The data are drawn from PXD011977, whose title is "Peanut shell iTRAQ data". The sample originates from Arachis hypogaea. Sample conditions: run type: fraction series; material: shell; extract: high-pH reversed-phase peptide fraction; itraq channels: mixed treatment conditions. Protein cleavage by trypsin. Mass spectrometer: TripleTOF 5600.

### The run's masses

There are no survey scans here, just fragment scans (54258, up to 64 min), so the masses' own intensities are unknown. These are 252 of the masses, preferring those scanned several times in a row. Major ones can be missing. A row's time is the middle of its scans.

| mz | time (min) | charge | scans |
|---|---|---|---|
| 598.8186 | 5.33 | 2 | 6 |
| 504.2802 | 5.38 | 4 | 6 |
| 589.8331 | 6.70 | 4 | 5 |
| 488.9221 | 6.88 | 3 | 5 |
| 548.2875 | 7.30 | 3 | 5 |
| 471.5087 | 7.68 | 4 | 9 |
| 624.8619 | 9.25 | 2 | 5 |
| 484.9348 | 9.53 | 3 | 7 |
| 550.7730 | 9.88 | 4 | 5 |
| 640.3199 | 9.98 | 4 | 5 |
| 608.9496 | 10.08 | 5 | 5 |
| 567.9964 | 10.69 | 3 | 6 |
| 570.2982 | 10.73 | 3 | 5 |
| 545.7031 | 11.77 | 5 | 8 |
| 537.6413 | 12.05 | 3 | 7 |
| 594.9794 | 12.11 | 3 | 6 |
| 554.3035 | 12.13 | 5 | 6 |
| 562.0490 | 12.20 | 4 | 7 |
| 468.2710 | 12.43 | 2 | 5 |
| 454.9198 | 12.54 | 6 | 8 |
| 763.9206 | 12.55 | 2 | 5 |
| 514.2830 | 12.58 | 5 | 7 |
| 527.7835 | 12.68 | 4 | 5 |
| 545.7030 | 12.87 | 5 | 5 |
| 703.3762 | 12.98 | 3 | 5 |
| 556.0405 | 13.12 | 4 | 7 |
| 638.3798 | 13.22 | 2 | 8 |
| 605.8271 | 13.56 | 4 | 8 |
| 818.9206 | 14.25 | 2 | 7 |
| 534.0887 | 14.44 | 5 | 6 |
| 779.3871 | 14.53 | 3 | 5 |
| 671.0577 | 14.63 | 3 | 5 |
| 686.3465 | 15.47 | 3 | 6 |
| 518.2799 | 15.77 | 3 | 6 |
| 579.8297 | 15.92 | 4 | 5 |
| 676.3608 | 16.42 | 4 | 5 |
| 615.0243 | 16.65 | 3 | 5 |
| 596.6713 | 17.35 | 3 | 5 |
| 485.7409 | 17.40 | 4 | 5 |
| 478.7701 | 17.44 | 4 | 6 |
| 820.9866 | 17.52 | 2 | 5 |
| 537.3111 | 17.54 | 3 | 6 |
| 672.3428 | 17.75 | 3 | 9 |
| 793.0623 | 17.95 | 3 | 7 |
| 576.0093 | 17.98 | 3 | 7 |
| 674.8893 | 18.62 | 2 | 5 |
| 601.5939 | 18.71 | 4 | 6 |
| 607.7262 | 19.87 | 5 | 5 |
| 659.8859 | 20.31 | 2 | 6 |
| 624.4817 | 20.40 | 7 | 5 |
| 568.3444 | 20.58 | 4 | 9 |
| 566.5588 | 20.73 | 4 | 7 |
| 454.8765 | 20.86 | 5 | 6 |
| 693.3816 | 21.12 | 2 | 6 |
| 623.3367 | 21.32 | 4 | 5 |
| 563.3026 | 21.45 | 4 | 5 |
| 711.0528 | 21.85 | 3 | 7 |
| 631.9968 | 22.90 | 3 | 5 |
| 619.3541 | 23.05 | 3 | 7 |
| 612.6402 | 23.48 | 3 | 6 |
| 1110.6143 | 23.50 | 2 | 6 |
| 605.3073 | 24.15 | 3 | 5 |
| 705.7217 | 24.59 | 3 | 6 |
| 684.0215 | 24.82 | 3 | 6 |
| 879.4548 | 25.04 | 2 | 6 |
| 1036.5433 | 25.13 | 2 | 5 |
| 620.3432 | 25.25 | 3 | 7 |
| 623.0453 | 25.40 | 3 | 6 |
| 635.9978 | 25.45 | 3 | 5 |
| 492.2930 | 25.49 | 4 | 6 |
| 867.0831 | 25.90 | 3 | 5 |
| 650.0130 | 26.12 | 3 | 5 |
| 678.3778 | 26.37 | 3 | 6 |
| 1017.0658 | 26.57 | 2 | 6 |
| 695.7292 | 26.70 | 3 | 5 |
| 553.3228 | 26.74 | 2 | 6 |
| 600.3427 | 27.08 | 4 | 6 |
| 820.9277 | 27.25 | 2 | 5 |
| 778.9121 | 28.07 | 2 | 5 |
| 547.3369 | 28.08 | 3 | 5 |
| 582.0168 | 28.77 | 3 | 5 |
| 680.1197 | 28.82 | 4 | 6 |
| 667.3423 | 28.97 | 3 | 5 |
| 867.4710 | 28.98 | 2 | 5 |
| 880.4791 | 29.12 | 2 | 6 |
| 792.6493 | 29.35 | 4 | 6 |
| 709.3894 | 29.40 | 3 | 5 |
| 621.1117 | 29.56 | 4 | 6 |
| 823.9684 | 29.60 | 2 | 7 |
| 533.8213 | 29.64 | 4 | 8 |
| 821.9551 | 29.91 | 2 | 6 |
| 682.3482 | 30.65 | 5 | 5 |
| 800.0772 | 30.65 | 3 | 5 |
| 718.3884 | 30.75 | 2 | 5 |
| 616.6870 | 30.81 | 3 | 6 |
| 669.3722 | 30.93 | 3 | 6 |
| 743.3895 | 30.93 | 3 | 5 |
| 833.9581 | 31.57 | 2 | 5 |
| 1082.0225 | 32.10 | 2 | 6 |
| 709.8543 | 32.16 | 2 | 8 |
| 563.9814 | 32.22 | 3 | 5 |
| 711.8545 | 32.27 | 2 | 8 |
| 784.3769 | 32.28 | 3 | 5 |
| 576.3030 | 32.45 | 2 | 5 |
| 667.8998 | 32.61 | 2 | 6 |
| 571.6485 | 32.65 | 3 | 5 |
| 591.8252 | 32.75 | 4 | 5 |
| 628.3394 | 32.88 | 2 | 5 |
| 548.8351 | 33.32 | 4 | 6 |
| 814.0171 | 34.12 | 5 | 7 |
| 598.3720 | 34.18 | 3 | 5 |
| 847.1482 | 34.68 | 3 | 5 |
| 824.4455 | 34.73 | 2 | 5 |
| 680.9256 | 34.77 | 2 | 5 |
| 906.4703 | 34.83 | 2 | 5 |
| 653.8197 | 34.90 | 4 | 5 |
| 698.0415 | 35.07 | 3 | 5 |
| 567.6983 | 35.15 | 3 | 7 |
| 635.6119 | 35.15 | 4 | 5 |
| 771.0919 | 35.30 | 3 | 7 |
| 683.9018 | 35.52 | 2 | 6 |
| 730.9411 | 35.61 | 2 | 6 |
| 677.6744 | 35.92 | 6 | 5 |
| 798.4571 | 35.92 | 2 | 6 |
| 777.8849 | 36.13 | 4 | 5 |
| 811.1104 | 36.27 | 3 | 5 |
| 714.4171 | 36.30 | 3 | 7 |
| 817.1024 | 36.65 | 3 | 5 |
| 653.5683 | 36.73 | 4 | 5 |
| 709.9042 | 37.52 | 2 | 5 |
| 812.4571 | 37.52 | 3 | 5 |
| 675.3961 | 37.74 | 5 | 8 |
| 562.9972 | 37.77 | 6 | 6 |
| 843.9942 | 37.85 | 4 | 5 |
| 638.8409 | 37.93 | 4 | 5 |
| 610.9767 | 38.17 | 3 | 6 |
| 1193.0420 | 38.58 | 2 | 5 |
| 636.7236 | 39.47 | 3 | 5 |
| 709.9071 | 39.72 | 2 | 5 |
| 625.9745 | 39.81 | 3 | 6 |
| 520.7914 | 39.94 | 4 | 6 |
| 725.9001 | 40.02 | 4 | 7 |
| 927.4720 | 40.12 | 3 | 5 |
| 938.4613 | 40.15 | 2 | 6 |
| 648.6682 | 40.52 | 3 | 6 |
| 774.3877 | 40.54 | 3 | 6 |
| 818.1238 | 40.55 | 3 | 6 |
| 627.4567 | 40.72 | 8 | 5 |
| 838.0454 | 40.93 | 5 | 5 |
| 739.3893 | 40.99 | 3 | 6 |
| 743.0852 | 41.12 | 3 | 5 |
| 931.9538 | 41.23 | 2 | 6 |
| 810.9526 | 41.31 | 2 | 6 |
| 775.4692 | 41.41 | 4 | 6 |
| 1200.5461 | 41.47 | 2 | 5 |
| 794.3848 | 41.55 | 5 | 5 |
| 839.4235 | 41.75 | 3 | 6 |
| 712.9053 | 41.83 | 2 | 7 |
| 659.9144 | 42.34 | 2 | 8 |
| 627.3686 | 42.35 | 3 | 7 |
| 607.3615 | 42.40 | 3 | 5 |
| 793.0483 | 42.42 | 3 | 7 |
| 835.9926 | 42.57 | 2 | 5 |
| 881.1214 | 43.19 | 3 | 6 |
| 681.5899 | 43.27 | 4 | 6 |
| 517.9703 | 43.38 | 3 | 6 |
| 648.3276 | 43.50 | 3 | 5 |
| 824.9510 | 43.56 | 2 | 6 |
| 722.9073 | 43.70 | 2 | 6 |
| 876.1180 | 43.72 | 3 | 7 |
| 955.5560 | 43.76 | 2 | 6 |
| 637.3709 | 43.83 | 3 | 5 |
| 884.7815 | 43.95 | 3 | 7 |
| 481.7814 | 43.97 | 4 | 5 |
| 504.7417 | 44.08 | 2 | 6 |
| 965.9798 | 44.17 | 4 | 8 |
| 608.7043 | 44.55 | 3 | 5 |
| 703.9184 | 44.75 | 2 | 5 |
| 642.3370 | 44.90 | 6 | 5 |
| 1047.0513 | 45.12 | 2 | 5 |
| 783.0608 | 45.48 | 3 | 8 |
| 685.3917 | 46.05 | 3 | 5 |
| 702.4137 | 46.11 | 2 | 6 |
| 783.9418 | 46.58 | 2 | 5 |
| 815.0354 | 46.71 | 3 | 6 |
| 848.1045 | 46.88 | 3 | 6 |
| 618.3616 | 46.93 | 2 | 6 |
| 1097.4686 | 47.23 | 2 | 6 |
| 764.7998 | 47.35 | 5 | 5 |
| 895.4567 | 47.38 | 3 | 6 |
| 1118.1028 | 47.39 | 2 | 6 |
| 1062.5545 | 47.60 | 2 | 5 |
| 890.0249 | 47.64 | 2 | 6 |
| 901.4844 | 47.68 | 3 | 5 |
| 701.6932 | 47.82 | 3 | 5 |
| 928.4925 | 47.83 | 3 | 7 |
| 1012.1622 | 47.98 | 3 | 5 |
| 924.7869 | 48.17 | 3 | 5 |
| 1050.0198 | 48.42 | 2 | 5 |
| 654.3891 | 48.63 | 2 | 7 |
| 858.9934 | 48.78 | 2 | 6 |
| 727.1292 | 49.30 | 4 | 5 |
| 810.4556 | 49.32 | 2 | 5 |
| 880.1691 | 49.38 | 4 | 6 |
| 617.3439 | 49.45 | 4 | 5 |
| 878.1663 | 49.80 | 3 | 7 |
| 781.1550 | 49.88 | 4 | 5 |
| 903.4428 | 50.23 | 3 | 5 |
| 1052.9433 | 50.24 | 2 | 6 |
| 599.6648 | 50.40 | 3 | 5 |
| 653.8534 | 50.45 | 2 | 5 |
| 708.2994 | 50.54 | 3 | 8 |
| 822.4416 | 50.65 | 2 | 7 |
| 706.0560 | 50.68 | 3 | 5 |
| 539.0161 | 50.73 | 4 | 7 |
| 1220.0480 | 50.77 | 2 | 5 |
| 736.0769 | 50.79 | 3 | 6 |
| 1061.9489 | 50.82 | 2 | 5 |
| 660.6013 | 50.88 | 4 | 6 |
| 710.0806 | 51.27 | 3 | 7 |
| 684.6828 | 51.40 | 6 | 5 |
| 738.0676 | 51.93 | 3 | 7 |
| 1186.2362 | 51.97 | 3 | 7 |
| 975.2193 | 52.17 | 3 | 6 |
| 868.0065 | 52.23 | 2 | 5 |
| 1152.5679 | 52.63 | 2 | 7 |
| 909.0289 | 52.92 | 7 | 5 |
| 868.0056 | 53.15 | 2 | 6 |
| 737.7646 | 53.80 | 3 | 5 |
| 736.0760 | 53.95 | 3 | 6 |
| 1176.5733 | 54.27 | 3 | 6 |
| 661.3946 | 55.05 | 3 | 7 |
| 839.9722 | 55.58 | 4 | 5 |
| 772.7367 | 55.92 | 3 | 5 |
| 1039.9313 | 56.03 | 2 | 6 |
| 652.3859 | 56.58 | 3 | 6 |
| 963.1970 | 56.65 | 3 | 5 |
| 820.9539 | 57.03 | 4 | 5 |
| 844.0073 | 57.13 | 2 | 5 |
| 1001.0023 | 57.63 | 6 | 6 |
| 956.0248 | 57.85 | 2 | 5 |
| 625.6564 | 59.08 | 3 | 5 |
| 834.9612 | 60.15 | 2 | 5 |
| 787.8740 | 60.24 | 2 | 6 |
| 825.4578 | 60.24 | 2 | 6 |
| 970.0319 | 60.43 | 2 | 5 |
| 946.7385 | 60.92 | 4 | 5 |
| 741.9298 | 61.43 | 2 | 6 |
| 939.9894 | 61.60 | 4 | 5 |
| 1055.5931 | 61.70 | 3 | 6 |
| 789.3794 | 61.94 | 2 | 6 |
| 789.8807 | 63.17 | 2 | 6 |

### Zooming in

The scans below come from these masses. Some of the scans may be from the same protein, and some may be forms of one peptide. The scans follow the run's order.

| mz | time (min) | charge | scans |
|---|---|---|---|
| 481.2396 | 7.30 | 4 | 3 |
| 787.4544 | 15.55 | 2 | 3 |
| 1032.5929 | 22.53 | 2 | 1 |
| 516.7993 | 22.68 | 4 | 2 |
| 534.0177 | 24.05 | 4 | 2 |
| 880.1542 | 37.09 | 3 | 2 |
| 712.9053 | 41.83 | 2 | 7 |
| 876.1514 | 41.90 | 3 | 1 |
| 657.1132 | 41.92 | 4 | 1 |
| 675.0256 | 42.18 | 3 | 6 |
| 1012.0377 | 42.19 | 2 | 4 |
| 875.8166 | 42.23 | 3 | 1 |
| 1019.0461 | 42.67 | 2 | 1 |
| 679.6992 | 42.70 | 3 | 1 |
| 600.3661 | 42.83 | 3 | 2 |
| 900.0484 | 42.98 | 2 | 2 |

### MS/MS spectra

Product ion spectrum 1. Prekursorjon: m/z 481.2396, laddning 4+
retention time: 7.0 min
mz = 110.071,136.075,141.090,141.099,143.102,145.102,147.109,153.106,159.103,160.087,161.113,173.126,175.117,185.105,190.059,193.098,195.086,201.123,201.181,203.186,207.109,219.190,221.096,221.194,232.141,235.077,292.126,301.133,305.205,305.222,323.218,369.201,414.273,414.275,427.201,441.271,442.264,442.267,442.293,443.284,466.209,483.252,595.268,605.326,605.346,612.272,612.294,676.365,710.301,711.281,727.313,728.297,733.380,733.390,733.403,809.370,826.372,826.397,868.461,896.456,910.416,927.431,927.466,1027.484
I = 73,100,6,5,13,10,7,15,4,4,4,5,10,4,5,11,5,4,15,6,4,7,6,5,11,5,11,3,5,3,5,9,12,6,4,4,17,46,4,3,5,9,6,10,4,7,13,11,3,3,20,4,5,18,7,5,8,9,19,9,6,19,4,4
Candidate: [+304.2054]-HYAGYVTVDENHGR
P(correct): 0.99
Source protein: Carboxypeptidase (Ahy_B09g095411, A0A444XDS2)
Fragment ions: 175.117 (y1+ +R), 232.141 (y2+ +G), 369.201 (y3+ +H), 185.105 (y3++), 612.294 (y5+ +EN), 727.313 (y6+ +D), 826.372 (y7+ +V), 927.431 (y8+ +T), 442.267 (b1+ +[+304.2054]-H), 605.326 (b2+ +Y), 676.365 (b3+ +A), 733.390 (b4+ +G), 896.456 (b5+ +Y), 466.209 (y4-NH3+), 595.268 (y5-NH3+), 910.416 (y8-NH3+), 414.275 (a1+), 868.461 (a5+), 195.086 (int(HG)), 201.123 (int(VT)), 292.126 (int(YAG)), 110.071 (imm. H), 136.075 (imm. Y)

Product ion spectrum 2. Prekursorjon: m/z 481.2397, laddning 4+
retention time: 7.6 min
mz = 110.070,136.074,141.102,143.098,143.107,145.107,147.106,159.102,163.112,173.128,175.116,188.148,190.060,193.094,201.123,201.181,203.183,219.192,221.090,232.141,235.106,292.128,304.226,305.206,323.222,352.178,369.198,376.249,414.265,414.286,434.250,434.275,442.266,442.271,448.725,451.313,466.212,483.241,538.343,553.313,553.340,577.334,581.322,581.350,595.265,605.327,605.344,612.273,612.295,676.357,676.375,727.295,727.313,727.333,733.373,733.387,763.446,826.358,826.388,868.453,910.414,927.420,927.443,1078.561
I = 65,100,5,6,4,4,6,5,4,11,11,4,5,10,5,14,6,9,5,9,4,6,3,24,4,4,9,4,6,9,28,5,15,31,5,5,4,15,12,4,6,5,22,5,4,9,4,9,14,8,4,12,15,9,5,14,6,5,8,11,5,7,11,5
The same precursor as scan 1. Shared peaks include that scan's b4+, y1+, y2+, y3+, y5+, y6+, y7+ and y8+.
Candidate: [+304.2054]-HYAGYVTVDENHGR
P(correct): 0.99
Source protein: Carboxypeptidase (Ahy_B09g095411, A0A444XDS2)
Fragment ions: 175.116 (y1+ +R), 232.141 (y2+ +G), 369.198 (y3+ +H), 483.241 (y4+ +N), 612.295 (y5+ +E), 727.313 (y6+ +D), 826.388 (y7+ +V), 927.420 (y8+ +T), 442.271 (b1+ +[+304.2054]-H), 605.327 (b2+ +Y), 676.375 (b3+ +A), 733.387 (b4+ +G), 448.725 (b5++ +Y), 352.178 (y3-NH3+), 466.212 (y4-NH3+), 595.265 (y5-NH3+), 910.414 (y8-NH3+), 1078.561 (b7-H2O+), 577.334 (a2+), 173.128 (int(VT-CO)), 201.123 (int(VT)), 221.090 (int(GY)), 235.106 (int(YA)), 292.128 (int(YAG)), 110.070 (imm. H), 136.074 (imm. Y)

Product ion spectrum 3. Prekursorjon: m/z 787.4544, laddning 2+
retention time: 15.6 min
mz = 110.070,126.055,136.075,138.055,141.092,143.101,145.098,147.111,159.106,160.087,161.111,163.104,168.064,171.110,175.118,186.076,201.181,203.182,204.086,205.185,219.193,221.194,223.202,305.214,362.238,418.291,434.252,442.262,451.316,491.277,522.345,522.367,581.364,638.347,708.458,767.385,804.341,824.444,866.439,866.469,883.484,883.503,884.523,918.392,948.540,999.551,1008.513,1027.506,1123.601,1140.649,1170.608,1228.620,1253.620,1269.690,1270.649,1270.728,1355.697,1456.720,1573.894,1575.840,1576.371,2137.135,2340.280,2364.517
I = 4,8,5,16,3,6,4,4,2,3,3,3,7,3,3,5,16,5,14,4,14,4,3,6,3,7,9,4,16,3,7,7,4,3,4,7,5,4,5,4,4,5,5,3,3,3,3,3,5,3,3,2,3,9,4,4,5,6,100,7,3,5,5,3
Candidate: [+304.2054]-EGFEVSVAK[+304.2054]
P(correct): 0.90
Source protein: dihydrolipoyl dehydrogenase (Ahy_B01g055548, A0A445AWI7)
Fragment ions: 451.316 (y1+ +K[+304.2054]), 708.458 (y4+ +SVA), 1140.649 (y8+), 434.252 (b1+ +[+304.2054]-E), 491.277 (b2+ +G), 638.347 (b3+ +F), 767.385 (b4+ +E), 866.469 (b5+ +V), 1123.601 (b8+ +SVA), 305.214 (tag ion)

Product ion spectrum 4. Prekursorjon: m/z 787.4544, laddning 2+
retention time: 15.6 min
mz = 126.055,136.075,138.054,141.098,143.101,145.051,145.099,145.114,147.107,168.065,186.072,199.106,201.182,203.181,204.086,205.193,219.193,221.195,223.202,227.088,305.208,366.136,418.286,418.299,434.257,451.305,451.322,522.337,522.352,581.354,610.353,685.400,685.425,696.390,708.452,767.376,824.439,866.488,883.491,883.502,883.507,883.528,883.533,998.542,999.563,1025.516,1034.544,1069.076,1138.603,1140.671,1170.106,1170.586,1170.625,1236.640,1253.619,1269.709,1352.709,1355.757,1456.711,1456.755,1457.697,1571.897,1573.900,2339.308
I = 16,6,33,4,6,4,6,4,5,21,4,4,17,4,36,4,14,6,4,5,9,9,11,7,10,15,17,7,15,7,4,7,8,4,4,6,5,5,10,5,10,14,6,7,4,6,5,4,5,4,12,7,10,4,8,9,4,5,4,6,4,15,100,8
Same precursor as scan 3 and at about the same time. The peaks in common include that scan's b1+, b4+, y1+, y4+ and y8+.
Candidate: [+304.2054]-EGFEVSVAK[+304.2054]
P(correct): 0.90
Source protein: dihydrolipoyl dehydrogenase (Ahy_B01g055548, A0A445AWI7)
Fragment ions: 451.322 (y1+ +K[+304.2054]), 522.352 (y2+ +A), 708.452 (y4+ +SV), 1140.671 (y8+), 434.257 (b1+ +[+304.2054]-E), 767.376 (b4+ +GFE), 1034.544 (b7-H2O+), 610.353 (a3+), 1573.900 (prec+)

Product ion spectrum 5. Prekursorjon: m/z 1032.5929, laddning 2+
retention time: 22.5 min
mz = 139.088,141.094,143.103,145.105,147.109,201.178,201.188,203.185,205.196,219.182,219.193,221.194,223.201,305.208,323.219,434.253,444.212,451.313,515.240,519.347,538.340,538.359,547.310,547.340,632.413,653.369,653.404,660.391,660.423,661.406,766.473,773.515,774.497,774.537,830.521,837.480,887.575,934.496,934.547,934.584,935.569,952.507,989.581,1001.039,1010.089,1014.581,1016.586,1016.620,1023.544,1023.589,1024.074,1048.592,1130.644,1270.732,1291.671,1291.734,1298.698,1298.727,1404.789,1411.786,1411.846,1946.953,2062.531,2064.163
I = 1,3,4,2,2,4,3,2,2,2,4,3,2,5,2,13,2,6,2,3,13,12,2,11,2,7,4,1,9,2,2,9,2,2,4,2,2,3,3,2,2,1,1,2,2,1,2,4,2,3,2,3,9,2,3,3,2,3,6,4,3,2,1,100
Candidate: [+304.2054]-ELIIGGENPALN[+0.9840]SK[+304.2054]
P(correct): 0.99
Source protein: 4-hydroxy-tetrahydrodipicolinate synthase (Ahy_B04g071744, A0A444ZLG2)
Fragment ions: 451.313 (y1+ +K[+304.2054]), 538.359 (y2+ +S), 653.369 (y3+ +N[+0.9840]), 766.473 (y4+ +L), 934.547 (y6+ +PA), 1048.592 (y7+ +N), 1291.671 (y10+ +GGE), 1404.789 (y11+ +I), 434.253 (b1+ +[+304.2054]-E), 547.340 (b2+ +L), 660.423 (b3+ +I), 773.515 (b4+ +I), 830.521 (b5+ +G), 1016.586 (b7+ +GE), 1130.644 (b8+ +N), 1298.727 (b10+ +PA), 1411.786 (b11+ +L), 519.347 (a2+), 1270.732 (a10+), 1023.589 (prec-H2O++), 1024.074 (prec-NH3++)

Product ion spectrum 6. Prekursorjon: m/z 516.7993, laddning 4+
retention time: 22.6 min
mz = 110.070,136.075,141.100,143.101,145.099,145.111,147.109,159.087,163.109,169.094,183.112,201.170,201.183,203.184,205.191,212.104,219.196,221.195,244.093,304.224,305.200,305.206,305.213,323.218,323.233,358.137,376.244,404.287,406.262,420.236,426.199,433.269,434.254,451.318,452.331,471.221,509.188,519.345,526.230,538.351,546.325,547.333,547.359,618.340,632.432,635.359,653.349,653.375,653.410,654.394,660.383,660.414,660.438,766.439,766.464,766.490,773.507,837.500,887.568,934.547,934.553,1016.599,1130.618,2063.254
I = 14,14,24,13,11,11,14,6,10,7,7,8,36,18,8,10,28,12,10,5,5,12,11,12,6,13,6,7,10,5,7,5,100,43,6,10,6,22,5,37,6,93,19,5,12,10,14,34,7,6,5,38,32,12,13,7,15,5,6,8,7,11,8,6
The same neutral mass as scan 5, at another charge and at about the same time. Shared peaks include that scan's b4+, b7+, b8+, y1+, y2+, y3+, y4+ and y6+.
Candidate: [+304.2054]-ELIIGGENPALN[+0.9840]SK[+304.2054]
P(correct): 0.99
Source protein: 4-hydroxy-tetrahydrodipicolinate synthase (Ahy_B04g071744, A0A444ZLG2)
Fragment ions: 451.318 (y1+ +K[+304.2054]), 538.351 (y2+ +S), 653.375 (y3+ +N[+0.9840]), 766.464 (y4+ +L), 837.500 (y5+ +A), 934.553 (y6+ +P), 434.254 (b1+ +[+304.2054]-E), 547.333 (b2+ +L), 660.414 (b3+ +I), 773.507 (b4+ +I), 1016.599 (b7+ +GGE), 1130.618 (b8+ +N), 635.359 (y3-H2O+), 406.262 (a1+), 519.345 (a2+), 632.432 (a3+), 212.104 (int(NP)), 244.093 (int(EN)), 358.137 (int(GGEN)), 305.213 (tag ion)

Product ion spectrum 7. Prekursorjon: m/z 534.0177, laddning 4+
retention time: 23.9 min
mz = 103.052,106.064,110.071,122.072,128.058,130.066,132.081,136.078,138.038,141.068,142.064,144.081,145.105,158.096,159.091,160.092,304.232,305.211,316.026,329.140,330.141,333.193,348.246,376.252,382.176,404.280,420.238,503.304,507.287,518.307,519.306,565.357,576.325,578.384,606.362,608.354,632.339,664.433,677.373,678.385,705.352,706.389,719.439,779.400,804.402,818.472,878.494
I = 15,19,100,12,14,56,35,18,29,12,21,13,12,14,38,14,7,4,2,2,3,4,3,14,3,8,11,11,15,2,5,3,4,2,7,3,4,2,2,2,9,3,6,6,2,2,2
Candidate: unknown

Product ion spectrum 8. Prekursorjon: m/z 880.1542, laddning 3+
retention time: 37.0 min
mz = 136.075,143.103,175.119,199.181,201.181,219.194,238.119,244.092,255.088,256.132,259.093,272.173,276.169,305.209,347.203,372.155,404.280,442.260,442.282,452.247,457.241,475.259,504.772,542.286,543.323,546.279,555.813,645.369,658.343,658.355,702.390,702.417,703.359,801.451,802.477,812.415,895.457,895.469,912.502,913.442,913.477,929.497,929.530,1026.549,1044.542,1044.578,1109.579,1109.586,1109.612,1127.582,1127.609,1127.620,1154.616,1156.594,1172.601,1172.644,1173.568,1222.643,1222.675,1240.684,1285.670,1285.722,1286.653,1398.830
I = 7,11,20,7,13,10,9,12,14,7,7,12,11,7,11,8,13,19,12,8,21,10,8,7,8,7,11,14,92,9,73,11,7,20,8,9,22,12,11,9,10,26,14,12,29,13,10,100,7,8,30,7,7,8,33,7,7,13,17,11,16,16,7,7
Candidate: [+304.2054]-HTDPGTITLLLQDQVGGLQATR
P(correct): 0.99
Source protein: Naringenin,2-oxoglutarate 3-dioxygenase (F3H, A0A0K0KCL2)
Fragment ions: 175.119 (y1+ +R), 276.169 (y2+ +T), 347.203 (y3+ +A), 475.259 (y4+ +Q), 645.369 (y6+ +GL), 702.390 (y7+ +G), 801.451 (y8+ +V), 929.530 (y9+ +Q), 1044.542 (y10+ +D), 1172.601 (y11+ +Q), 1285.670 (y12+ +L), 543.323 (b2+ +[+304.2054]-HT), 658.343 (b3+ +D), 812.415 (b5+ +PG), 913.477 (b6+ +T), 457.241 (b6++), 1026.549 (b7+ +I), 1127.609 (b8+ +T), 1240.684 (b9+ +L), 912.502 (y9-NH3+), 895.457 (b6-H2O+), 504.772 (b7-H2O++), 1109.586 (b8-H2O+), 1222.675 (b9-H2O+), 244.092 (int(QD))

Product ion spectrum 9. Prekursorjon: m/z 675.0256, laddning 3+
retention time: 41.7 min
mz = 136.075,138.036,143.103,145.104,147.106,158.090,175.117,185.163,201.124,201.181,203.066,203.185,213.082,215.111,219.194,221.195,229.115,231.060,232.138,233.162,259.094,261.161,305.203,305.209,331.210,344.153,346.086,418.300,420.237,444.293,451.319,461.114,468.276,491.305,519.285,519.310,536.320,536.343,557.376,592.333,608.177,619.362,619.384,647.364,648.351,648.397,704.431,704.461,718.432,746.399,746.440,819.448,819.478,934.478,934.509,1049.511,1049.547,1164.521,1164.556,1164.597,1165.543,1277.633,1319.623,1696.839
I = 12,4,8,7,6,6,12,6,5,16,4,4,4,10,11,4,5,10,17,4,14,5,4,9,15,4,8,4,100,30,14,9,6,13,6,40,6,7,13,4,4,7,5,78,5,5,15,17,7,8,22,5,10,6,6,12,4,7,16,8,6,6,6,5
Candidate: [+304.2054]-DVQVLDDDDFILVGR
P(correct): 0.99
Source protein: a variant or close relative of 4-hydroxy-tetrahydrodipicolinate synthase (Ahy_B04g071744, A0A444ZLG2)
Fragment ions: 175.117 (y1+ +R), 232.138 (y2+ +G), 331.210 (y3+ +V), 444.293 (y4+ +L), 557.376 (y5+ +I), 819.478 (y7+ +DF), 934.509 (y8+ +D), 1049.511 (y9+ +D), 1164.556 (y10+ +D), 1277.633 (y11+ +L), 420.237 (b1+ +[+304.2054]-D), 519.310 (b2+ +V), 647.364 (b3+ +Q), 746.440 (b4+ +V), 1319.623 (b9+), 158.090 (y1-NH3+), 215.111 (y2-NH3+), 491.305 (a2+), 619.362 (a3+), 203.066 (int(DD-CO)), 231.060 (int(DD)), 233.162 (int(FI-CO)), 261.161 (int(FI)), 346.086 (int(DDD)), 461.114 (int(DDDD))

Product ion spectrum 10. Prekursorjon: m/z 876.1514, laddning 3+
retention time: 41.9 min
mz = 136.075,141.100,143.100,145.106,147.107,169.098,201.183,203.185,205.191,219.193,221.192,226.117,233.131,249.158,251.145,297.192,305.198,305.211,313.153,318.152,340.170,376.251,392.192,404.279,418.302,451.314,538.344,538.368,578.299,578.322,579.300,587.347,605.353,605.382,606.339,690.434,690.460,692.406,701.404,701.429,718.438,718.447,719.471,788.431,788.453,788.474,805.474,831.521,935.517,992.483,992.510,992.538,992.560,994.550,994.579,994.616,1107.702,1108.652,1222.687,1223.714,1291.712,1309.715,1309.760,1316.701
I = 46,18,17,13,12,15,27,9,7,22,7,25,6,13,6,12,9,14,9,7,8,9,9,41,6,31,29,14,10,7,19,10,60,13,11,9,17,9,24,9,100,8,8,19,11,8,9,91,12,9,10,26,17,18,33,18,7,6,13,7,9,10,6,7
Candidate: [+304.2054]-VSNIIYLDSPAGVGFSYSK[+304.2054] with an M+1 precursor
P(correct): 0.99
Source protein: Carboxypeptidase (Ahy_B09g095411, A0A444XDS2)
Fragment ions: 451.314 (y1+ +K[+304.2054]), 538.344 (y2+ +S), 701.404 (y3+ +Y), 788.453 (y4+ +S), 935.517 (y5+ +F), 992.538 (y6+ +G), 1316.701 (y10+), 404.279 (b1+ +[+304.2054]-V), 605.353 (b3+ +SN), 718.438 (b4+ +I), 831.521 (b5+ +I), 994.579 (b6+ +Y), 1222.687 (b8+ +LD), 1309.715 (b9+ +S), 587.347 (b3-H2O+), 1291.712 (b9-H2O+), 226.117 (int(PAG)), 136.075 (imm. Y), 305.211 (tag ion)

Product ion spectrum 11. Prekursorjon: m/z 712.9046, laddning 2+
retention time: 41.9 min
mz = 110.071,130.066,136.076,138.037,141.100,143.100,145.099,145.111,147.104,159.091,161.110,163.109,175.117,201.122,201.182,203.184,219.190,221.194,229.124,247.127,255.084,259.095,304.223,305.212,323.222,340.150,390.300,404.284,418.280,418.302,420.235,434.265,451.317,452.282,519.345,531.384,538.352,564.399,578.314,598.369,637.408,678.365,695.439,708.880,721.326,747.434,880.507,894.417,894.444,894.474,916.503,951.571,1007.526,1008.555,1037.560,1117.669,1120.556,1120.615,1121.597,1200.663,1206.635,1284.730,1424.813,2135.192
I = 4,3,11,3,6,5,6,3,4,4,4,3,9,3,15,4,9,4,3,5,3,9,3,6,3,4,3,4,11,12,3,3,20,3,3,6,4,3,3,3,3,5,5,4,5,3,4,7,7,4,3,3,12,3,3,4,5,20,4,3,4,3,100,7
Candidate: [+304.2054]-LISEMTSLAR
P(correct): 0.90
Source protein: Naringenin,2-oxoglutarate 3-dioxygenase (F3H, A0A0K0KCL2)
Fragment ions: 175.117 (y1+ +R), 678.365 (y6+), 894.444 (y8+ +SE), 1007.526 (y9+ +I), 418.302 (b1+ +[+304.2054]-L), 531.384 (b2+ +I), 390.300 (a1+), 1424.813 (prec+), 305.212 (tag ion)

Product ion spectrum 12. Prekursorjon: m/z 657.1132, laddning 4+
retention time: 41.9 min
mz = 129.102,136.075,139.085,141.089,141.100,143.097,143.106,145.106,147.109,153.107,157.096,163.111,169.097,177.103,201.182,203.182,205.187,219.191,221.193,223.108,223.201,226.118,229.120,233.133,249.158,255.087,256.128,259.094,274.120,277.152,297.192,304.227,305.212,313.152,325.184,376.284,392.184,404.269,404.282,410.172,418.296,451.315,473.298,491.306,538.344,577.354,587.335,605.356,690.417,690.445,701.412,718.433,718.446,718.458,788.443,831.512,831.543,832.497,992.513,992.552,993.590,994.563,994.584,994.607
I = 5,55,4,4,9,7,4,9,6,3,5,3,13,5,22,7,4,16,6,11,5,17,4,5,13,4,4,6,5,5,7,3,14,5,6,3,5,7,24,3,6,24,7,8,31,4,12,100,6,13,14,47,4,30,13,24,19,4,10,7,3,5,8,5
Candidate: [+304.2054]-VSNIIYLDSPAGVGFSYSK[+304.2054]
P(correct): 0.99
Source protein: Carboxypeptidase (Ahy_B09g095411, A0A444XDS2)
Fragment ions: 451.315 (y1+ +K[+304.2054]), 538.344 (y2+ +S), 701.412 (y3+ +Y), 788.443 (y4+ +S), 992.552 (y6+ +GF), 404.282 (b1+ +[+304.2054]-V), 491.306 (b2+ +S), 605.356 (b3+ +N), 718.446 (b4+ +I), 831.512 (b5+ +I), 994.584 (b6+ +Y), 473.298 (b2-H2O+), 587.335 (b3-H2O+), 376.284 (a1+), 577.354 (a3+), 690.445 (a4+), 129.102 (int(GV-CO)), 141.100 (int(PA-CO)), 157.096 (int(GV)), 169.097 (int(PA)), 226.118 (int(PAG)), 249.158 (int(IY-CO)), 256.128 (int(SPA)), 277.152 (int(IY)), 313.152 (int(SPAG)), 325.184 (int(PAGV)), 136.075 (imm. Y), 305.212 (tag ion)

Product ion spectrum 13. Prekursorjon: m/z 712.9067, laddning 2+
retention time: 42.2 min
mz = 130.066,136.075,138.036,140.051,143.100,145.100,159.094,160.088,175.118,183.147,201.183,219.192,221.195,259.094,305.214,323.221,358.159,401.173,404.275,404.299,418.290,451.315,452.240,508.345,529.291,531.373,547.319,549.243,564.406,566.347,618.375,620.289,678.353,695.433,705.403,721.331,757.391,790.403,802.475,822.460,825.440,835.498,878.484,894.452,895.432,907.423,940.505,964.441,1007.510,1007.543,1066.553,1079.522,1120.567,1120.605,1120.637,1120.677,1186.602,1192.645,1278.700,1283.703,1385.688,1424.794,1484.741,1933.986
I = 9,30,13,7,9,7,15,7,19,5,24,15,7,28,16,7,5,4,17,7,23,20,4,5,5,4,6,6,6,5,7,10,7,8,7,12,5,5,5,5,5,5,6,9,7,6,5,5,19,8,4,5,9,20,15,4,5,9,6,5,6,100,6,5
The same precursor as scan 11 and at about the same time. Shared peaks include that scan's b2+, y1+, y6+ and y9+.
Candidate: [+304.2054]-LISEMTSLAR
P(correct): 0.90
Source protein: Naringenin,2-oxoglutarate 3-dioxygenase (F3H, A0A0K0KCL2)
Fragment ions: 175.118 (y1+ +R), 547.319 (y5+), 678.353 (y6+ +M), 1007.510 (y9+ +ISE), 418.290 (b1+ +[+304.2054]-L), 531.373 (b2+ +I), 878.484 (b5+ +SEM), 1066.553 (b7+ +TS), 1424.794 (prec+)

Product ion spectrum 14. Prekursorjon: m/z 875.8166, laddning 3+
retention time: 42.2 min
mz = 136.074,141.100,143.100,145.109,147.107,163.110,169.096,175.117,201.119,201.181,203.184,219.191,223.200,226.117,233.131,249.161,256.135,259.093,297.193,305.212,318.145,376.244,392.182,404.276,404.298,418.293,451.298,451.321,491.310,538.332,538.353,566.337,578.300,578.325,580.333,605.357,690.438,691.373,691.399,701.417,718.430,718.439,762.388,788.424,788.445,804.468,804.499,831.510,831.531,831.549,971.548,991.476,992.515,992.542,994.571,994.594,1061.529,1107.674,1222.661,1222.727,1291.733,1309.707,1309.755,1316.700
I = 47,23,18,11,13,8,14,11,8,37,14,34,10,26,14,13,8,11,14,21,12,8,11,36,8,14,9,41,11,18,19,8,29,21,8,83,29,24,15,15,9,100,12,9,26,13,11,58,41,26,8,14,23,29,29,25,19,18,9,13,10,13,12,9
Same neutral mass as scan 12, at another charge and at about the same time. The peaks in common include scan 12's b4+, b5+, b6+, y1+, y2+, y3+, y4+ and y6+.
Candidate: [+304.2054]-VSNIIYLDSPAGVGFSYSK[+304.2054]
P(correct): 0.99
Source protein: Carboxypeptidase (Ahy_B09g095411, A0A444XDS2)
Fragment ions: 451.321 (y1+ +K[+304.2054]), 538.353 (y2+ +S), 701.417 (y3+ +Y), 788.445 (y4+ +S), 992.542 (y6+ +GF), 1316.700 (y10+), 404.276 (b1+ +[+304.2054]-V), 491.310 (b2+ +S), 605.357 (b3+ +N), 718.439 (b4+ +I), 831.531 (b5+ +I), 994.594 (b6+ +Y), 1107.674 (b7+ +L), 1309.707 (b9+ +DS), 1291.733 (b9-H2O+), 226.117 (int(PAG)), 392.182 (int(YLD)), 136.074 (imm. Y), 305.212 (tag ion)

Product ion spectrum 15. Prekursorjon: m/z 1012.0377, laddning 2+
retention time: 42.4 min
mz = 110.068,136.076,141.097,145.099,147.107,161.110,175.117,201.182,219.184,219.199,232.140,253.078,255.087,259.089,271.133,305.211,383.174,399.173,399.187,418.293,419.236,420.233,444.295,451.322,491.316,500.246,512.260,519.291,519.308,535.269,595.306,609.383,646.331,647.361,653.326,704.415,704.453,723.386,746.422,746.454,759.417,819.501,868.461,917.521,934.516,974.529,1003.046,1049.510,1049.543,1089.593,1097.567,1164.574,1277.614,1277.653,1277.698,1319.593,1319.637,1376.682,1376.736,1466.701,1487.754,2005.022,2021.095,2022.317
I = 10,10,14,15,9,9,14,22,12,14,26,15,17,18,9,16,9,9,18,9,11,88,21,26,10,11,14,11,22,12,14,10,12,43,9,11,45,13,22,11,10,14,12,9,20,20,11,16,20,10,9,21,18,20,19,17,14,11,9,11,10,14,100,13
The same neutral mass as scan 9, at another charge. The peaks in common include that scan's b9+, y1+, y2+, y4+, y8+, y9+, y10+ and y11+.
Candidate: [+304.2054]-DVQVLDDDDFILVGR
P(correct): 0.99
Source protein: a variant or close relative of 4-hydroxy-tetrahydrodipicolinate synthase (Ahy_B04g071744, A0A444ZLG2)
Fragment ions: 175.117 (y1+ +R), 232.140 (y2+ +G), 444.295 (y4+ +LV), 704.453 (y6+ +FI), 934.516 (y8+ +DD), 1049.510 (y9+ +D), 1164.574 (y10+ +D), 1277.653 (y11+ +L), 1376.682 (y12+ +V), 420.233 (b1+ +[+304.2054]-D), 519.308 (b2+ +V), 647.361 (b3+ +Q), 746.422 (b4+ +V), 974.529 (b6+ +LD), 1089.593 (b7+ +D), 1319.637 (b9+ +DD), 1466.701 (b10+ +F), 1487.754 (y13-NH3+), 491.316 (a2+), 1003.046 (prec-H2O++), 305.211 (tag ion)

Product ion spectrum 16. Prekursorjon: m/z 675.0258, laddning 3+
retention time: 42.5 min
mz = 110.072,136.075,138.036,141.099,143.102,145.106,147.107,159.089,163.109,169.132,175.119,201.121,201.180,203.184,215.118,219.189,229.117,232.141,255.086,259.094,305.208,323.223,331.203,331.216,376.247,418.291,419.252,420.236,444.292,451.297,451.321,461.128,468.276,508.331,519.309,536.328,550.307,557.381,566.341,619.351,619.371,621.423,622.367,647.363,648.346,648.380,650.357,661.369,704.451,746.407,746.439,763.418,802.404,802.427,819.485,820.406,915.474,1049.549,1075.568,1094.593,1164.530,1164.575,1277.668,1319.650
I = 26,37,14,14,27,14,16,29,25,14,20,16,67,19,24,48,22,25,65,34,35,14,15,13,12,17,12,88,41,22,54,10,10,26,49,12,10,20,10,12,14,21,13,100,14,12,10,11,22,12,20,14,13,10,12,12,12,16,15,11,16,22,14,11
Same precursor as scan 9. Shared peaks include that scan's b9+, y1+, y2+, y3+, y4+, y5+, y7+ and y10+.
Candidate: [+304.2054]-DVQVLDDDDFILVGR
P(correct): 0.99
Source protein: a variant or close relative of 4-hydroxy-tetrahydrodipicolinate synthase (Ahy_B04g071744, A0A444ZLG2)
Fragment ions: 175.119 (y1+ +R), 232.141 (y2+ +G), 331.203 (y3+ +V), 444.292 (y4+ +L), 557.381 (y5+ +I), 704.451 (y6+ +F), 819.485 (y7+ +D), 1164.575 (y10+ +DDD), 802.427 (y14++), 420.236 (b1+ +[+304.2054]-D), 519.309 (b2+ +V), 647.363 (b3+ +Q), 746.439 (b4+ +V), 1319.650 (b9+), 215.118 (y2-NH3+), 619.371 (a3+)

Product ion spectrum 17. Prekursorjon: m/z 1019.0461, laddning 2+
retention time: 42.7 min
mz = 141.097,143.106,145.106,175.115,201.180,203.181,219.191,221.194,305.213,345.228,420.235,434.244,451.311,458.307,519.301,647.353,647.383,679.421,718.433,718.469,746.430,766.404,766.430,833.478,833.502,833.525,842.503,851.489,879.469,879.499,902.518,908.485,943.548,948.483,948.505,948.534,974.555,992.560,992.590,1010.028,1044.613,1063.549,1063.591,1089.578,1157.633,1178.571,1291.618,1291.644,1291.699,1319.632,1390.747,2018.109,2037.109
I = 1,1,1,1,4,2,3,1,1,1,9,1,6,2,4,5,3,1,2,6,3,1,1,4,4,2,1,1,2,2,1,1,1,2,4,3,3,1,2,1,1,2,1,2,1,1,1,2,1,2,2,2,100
Candidate: [+304.2054]-DVQVLDDN[+0.9840]DFILIGR
P(correct): 0.99
Source protein: 4-hydroxy-tetrahydrodipicolinate synthase (Ahy_B04g071744, A0A444ZLG2)
Fragment ions: 345.228 (y3+ +IGR), 458.307 (y4+ +L), 718.469 (y6+ +FI), 833.478 (y7+ +D), 948.505 (y8+ +N[+0.9840]), 1063.549 (y9+ +D), 1178.571 (y10+ +D), 1291.644 (y11+ +L), 1390.747 (y12+ +V), 420.235 (b1+ +[+304.2054]-D), 519.301 (b2+ +V), 746.430 (b4+ +QV), 974.555 (b6+ +LD), 1089.578 (b7+ +D), 1319.632 (b9+ +N[+0.9840]D), 842.503 (b5-NH3+), 1010.028 (prec-H2O++), 305.213 (tag ion)

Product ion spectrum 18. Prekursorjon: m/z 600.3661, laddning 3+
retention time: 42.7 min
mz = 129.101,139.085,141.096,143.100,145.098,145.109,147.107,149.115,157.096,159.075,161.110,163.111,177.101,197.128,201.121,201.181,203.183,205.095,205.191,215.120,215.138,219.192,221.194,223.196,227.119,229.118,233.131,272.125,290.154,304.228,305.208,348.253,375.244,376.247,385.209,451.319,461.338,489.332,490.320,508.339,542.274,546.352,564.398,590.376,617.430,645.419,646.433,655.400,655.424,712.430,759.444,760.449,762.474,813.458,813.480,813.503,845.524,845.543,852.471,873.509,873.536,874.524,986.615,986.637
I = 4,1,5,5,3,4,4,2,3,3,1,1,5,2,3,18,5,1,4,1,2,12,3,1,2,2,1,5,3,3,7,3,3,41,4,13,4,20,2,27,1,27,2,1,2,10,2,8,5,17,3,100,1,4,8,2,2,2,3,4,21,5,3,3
Candidate: [+304.2054]-ALGVDILTGFGK[+304.2054]
P(correct): 0.99
Source protein: dihydrolipoyl dehydrogenase (Ahy_B01g055548, A0A445AWI7)
Fragment ions: 451.319 (y1+ +K[+304.2054]), 508.339 (y2+ +G), 655.400 (y3+ +F), 712.430 (y4+ +G), 813.480 (y5+ +T), 376.247 (b1+ +[+304.2054]-A), 489.332 (b2+ +L), 546.352 (b3+ +G), 645.419 (b4+ +V), 760.449 (b5+ +D), 873.536 (b6+ +I), 986.615 (b7+ +L), 348.253 (a1+), 461.338 (a2+), 617.430 (a4+), 845.543 (a6+), 129.101 (int(GV-CO)), 157.096 (int(GV)), 159.075 (int(TG)), 177.101 (int(GF-CO)), 197.128 (int(LT-H2O)), 201.121 (int(DI-CO)), 205.095 (int(GF)), 215.138 (int(LT)), 229.118 (int(DI)), 272.125 (int(GVD)), 385.209 (int(LGVD))

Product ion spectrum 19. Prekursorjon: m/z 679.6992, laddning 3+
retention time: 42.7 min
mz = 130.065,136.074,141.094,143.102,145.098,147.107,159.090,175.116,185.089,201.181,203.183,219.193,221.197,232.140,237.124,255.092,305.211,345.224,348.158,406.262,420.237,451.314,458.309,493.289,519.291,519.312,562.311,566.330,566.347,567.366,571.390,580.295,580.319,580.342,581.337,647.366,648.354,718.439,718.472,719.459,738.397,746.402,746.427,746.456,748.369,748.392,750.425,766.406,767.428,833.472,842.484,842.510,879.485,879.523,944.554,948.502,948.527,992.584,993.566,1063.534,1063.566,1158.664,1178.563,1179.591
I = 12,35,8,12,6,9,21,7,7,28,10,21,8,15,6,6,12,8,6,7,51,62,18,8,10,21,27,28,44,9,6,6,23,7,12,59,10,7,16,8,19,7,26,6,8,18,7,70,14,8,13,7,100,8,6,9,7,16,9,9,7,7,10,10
The same neutral mass as scan 17, at another charge and at about the same time. Shared peaks include scan 17's b4+, y3+, y4+, y6+, y7+, y8+, y9+ and y10+.
Candidate: [+304.2054]-DVQVLDDN[+0.9840]DFILIGR
P(correct): 0.98
Source protein: 4-hydroxy-tetrahydrodipicolinate synthase (Ahy_B04g071744, A0A444ZLG2)
Fragment ions: 175.116 (y1+ +R), 232.140 (y2+ +G), 345.224 (y3+ +I), 458.309 (y4+ +L), 571.390 (y5+ +I), 718.472 (y6+ +F), 833.472 (y7+ +D), 948.527 (y8+ +N[+0.9840]), 1063.534 (y9+ +D), 1178.563 (y10+ +D), 420.237 (b1+ +[+304.2054]-D), 519.312 (b2+ +V), 647.366 (b3+ +Q), 746.427 (b4+ +V), 842.484 (b5-NH3+), 718.439 (a4+), 305.211 (tag ion)

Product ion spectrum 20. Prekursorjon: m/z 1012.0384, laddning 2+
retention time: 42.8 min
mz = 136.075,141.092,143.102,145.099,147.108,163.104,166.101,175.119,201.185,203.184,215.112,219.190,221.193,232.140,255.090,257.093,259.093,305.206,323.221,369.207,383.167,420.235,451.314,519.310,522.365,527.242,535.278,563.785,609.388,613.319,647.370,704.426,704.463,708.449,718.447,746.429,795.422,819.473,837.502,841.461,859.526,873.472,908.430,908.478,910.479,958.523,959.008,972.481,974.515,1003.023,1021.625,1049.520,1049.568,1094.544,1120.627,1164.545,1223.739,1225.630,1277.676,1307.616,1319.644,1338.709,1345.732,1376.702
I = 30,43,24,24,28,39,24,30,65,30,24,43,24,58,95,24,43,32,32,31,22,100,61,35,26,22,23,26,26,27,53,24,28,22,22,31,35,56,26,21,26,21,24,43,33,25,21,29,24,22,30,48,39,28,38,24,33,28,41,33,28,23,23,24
The same precursor as scan 15 and at about the same time. Shared peaks include scan 15's b2+, b3+, b4+, b9+, y1+, y2+, y9+ and y12+.
Candidate: [+304.2054]-DVQVLDDDDFILVGR
P(correct): 0.99
Source protein: a variant or close relative of 4-hydroxy-tetrahydrodipicolinate synthase (Ahy_B04g071744, A0A444ZLG2)
Fragment ions: 175.119 (y1+ +R), 232.140 (y2+ +G), 819.473 (y7+), 1049.520 (y9+ +DD), 1164.545 (y10+ +D), 1376.702 (y12+ +VL), 420.235 (b1+ +[+304.2054]-D), 519.310 (b2+ +V), 647.370 (b3+ +Q), 746.429 (b4+ +V), 859.526 (b5+ +L), 1319.644 (b9+), 215.112 (y2-NH3+), 1003.023 (prec-H2O++)

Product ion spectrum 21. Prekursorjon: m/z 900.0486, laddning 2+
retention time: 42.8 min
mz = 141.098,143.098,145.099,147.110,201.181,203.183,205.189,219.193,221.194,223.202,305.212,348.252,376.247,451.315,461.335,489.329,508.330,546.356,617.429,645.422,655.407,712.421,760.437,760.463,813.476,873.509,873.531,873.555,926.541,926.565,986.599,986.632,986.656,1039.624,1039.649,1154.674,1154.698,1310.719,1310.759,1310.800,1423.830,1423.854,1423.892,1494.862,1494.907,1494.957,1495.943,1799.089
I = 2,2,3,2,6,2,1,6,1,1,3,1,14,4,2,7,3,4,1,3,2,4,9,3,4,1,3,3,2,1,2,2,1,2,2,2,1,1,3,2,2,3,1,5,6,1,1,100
Same neutral mass as scan 18, in a different charge state and at about the same time. Recurring here: that scan's b5+, b6+, b7+, y1+, y2+, y3+, y4+ and y5+.
Candidate: [+304.2054]-ALGVDILTGFGK[+304.2054]
P(correct): 0.99
Source protein: dihydrolipoyl dehydrogenase (Ahy_B01g055548, A0A445AWI7)
Fragment ions: 451.315 (y1+ +K[+304.2054]), 508.330 (y2+ +G), 655.407 (y3+ +F), 712.421 (y4+ +G), 813.476 (y5+ +T), 926.565 (y6+ +L), 1039.649 (y7+ +I), 1154.674 (y8+ +D), 1310.759 (y10+ +GV), 1423.854 (y11+ +L), 376.247 (b1+ +[+304.2054]-A), 489.329 (b2+ +L), 546.356 (b3+ +G), 645.422 (b4+ +V), 760.463 (b5+ +D), 873.531 (b6+ +I), 986.632 (b7+ +L), 348.252 (a1+), 461.335 (a2+), 617.429 (a4+), 1799.089 (prec+), 305.212 (tag ion)

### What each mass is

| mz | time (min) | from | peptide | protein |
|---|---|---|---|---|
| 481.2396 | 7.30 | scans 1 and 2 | [+304.2054]-HYAGYVTVDENHGR | Carboxypeptidase (A0A444XDS2) |
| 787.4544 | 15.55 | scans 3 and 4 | [+304.2054]-EGFEVSVAK[+304.2054] | dihydrolipoyl dehydrogenase (A0A445AWI7) |
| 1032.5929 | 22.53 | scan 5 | [+304.2054]-ELIIGGENPALN[+0.9840]SK[+304.2054] | 4-hydroxy-tetrahydrodipicolinate synthase (A0A444ZLG2) |
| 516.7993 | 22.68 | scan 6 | [+304.2054]-ELIIGGENPALN[+0.9840]SK[+304.2054] | 4-hydroxy-tetrahydrodipicolinate synthase (A0A444ZLG2) |
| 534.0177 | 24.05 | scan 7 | unknown | - |
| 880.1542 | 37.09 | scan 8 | [+304.2054]-HTDPGTITLLLQDQVGGLQATR | F3H |
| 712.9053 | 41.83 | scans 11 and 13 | [+304.2054]-LISEMTSLAR | F3H |
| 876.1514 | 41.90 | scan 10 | [+304.2054]-VSNIIYLDSPAGVGFSYSK[+304.2054] with an M+1 precursor | Carboxypeptidase (A0A444XDS2) |
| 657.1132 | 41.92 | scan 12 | [+304.2054]-VSNIIYLDSPAGVGFSYSK[+304.2054] | Carboxypeptidase (A0A444XDS2) |
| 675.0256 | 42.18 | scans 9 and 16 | [+304.2054]-DVQVLDDDDFILVGR | a variant or close relative of 4-hydroxy-tetrahydrodipicolinate synthase (A0A444ZLG2) |
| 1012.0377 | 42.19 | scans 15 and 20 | [+304.2054]-DVQVLDDDDFILVGR | a variant or close relative of 4-hydroxy-tetrahydrodipicolinate synthase (A0A444ZLG2) |
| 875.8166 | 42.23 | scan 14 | [+304.2054]-VSNIIYLDSPAGVGFSYSK[+304.2054] | Carboxypeptidase (A0A444XDS2) |
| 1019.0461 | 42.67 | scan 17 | [+304.2054]-DVQVLDDN[+0.9840]DFILIGR | 4-hydroxy-tetrahydrodipicolinate synthase (A0A444ZLG2) |
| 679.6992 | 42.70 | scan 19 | [+304.2054]-DVQVLDDN[+0.9840]DFILIGR | 4-hydroxy-tetrahydrodipicolinate synthase (A0A444ZLG2) |
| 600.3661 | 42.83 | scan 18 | [+304.2054]-ALGVDILTGFGK[+304.2054] | dihydrolipoyl dehydrogenase (A0A445AWI7) |
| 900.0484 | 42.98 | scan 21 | [+304.2054]-ALGVDILTGFGK[+304.2054] | dihydrolipoyl dehydrogenase (A0A445AWI7) |

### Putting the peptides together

- Scans 1, 2, 10, 12 and 14: 2 peptides of Carboxypeptidase (Ahy_B09g095411, A0A444XDS2). These scans cover residues 45-58 and 123-141 of its 539 residues.
- Scans 3, 4, 18 and 21: 2 peptides of dihydrolipoyl dehydrogenase (Ahy_B01g055548, A0A445AWI7). These scans cover residues 230-241 and 506-514 of its 652 residues.
- Scans 5, 6, 9, 15, 16, 17, 19 and 20: 3 peptides of 4-hydroxy-tetrahydrodipicolinate synthase (Ahy_B04g071744, A0A444ZLG2) or of its close relatives.
- Scans 8, 11 and 13: 2 peptides of Naringenin,2-oxoglutarate 3-dioxygenase (F3H, A0A0K0KCL2). These scans cover residues 82-91 and 218-239 of its 366 residues.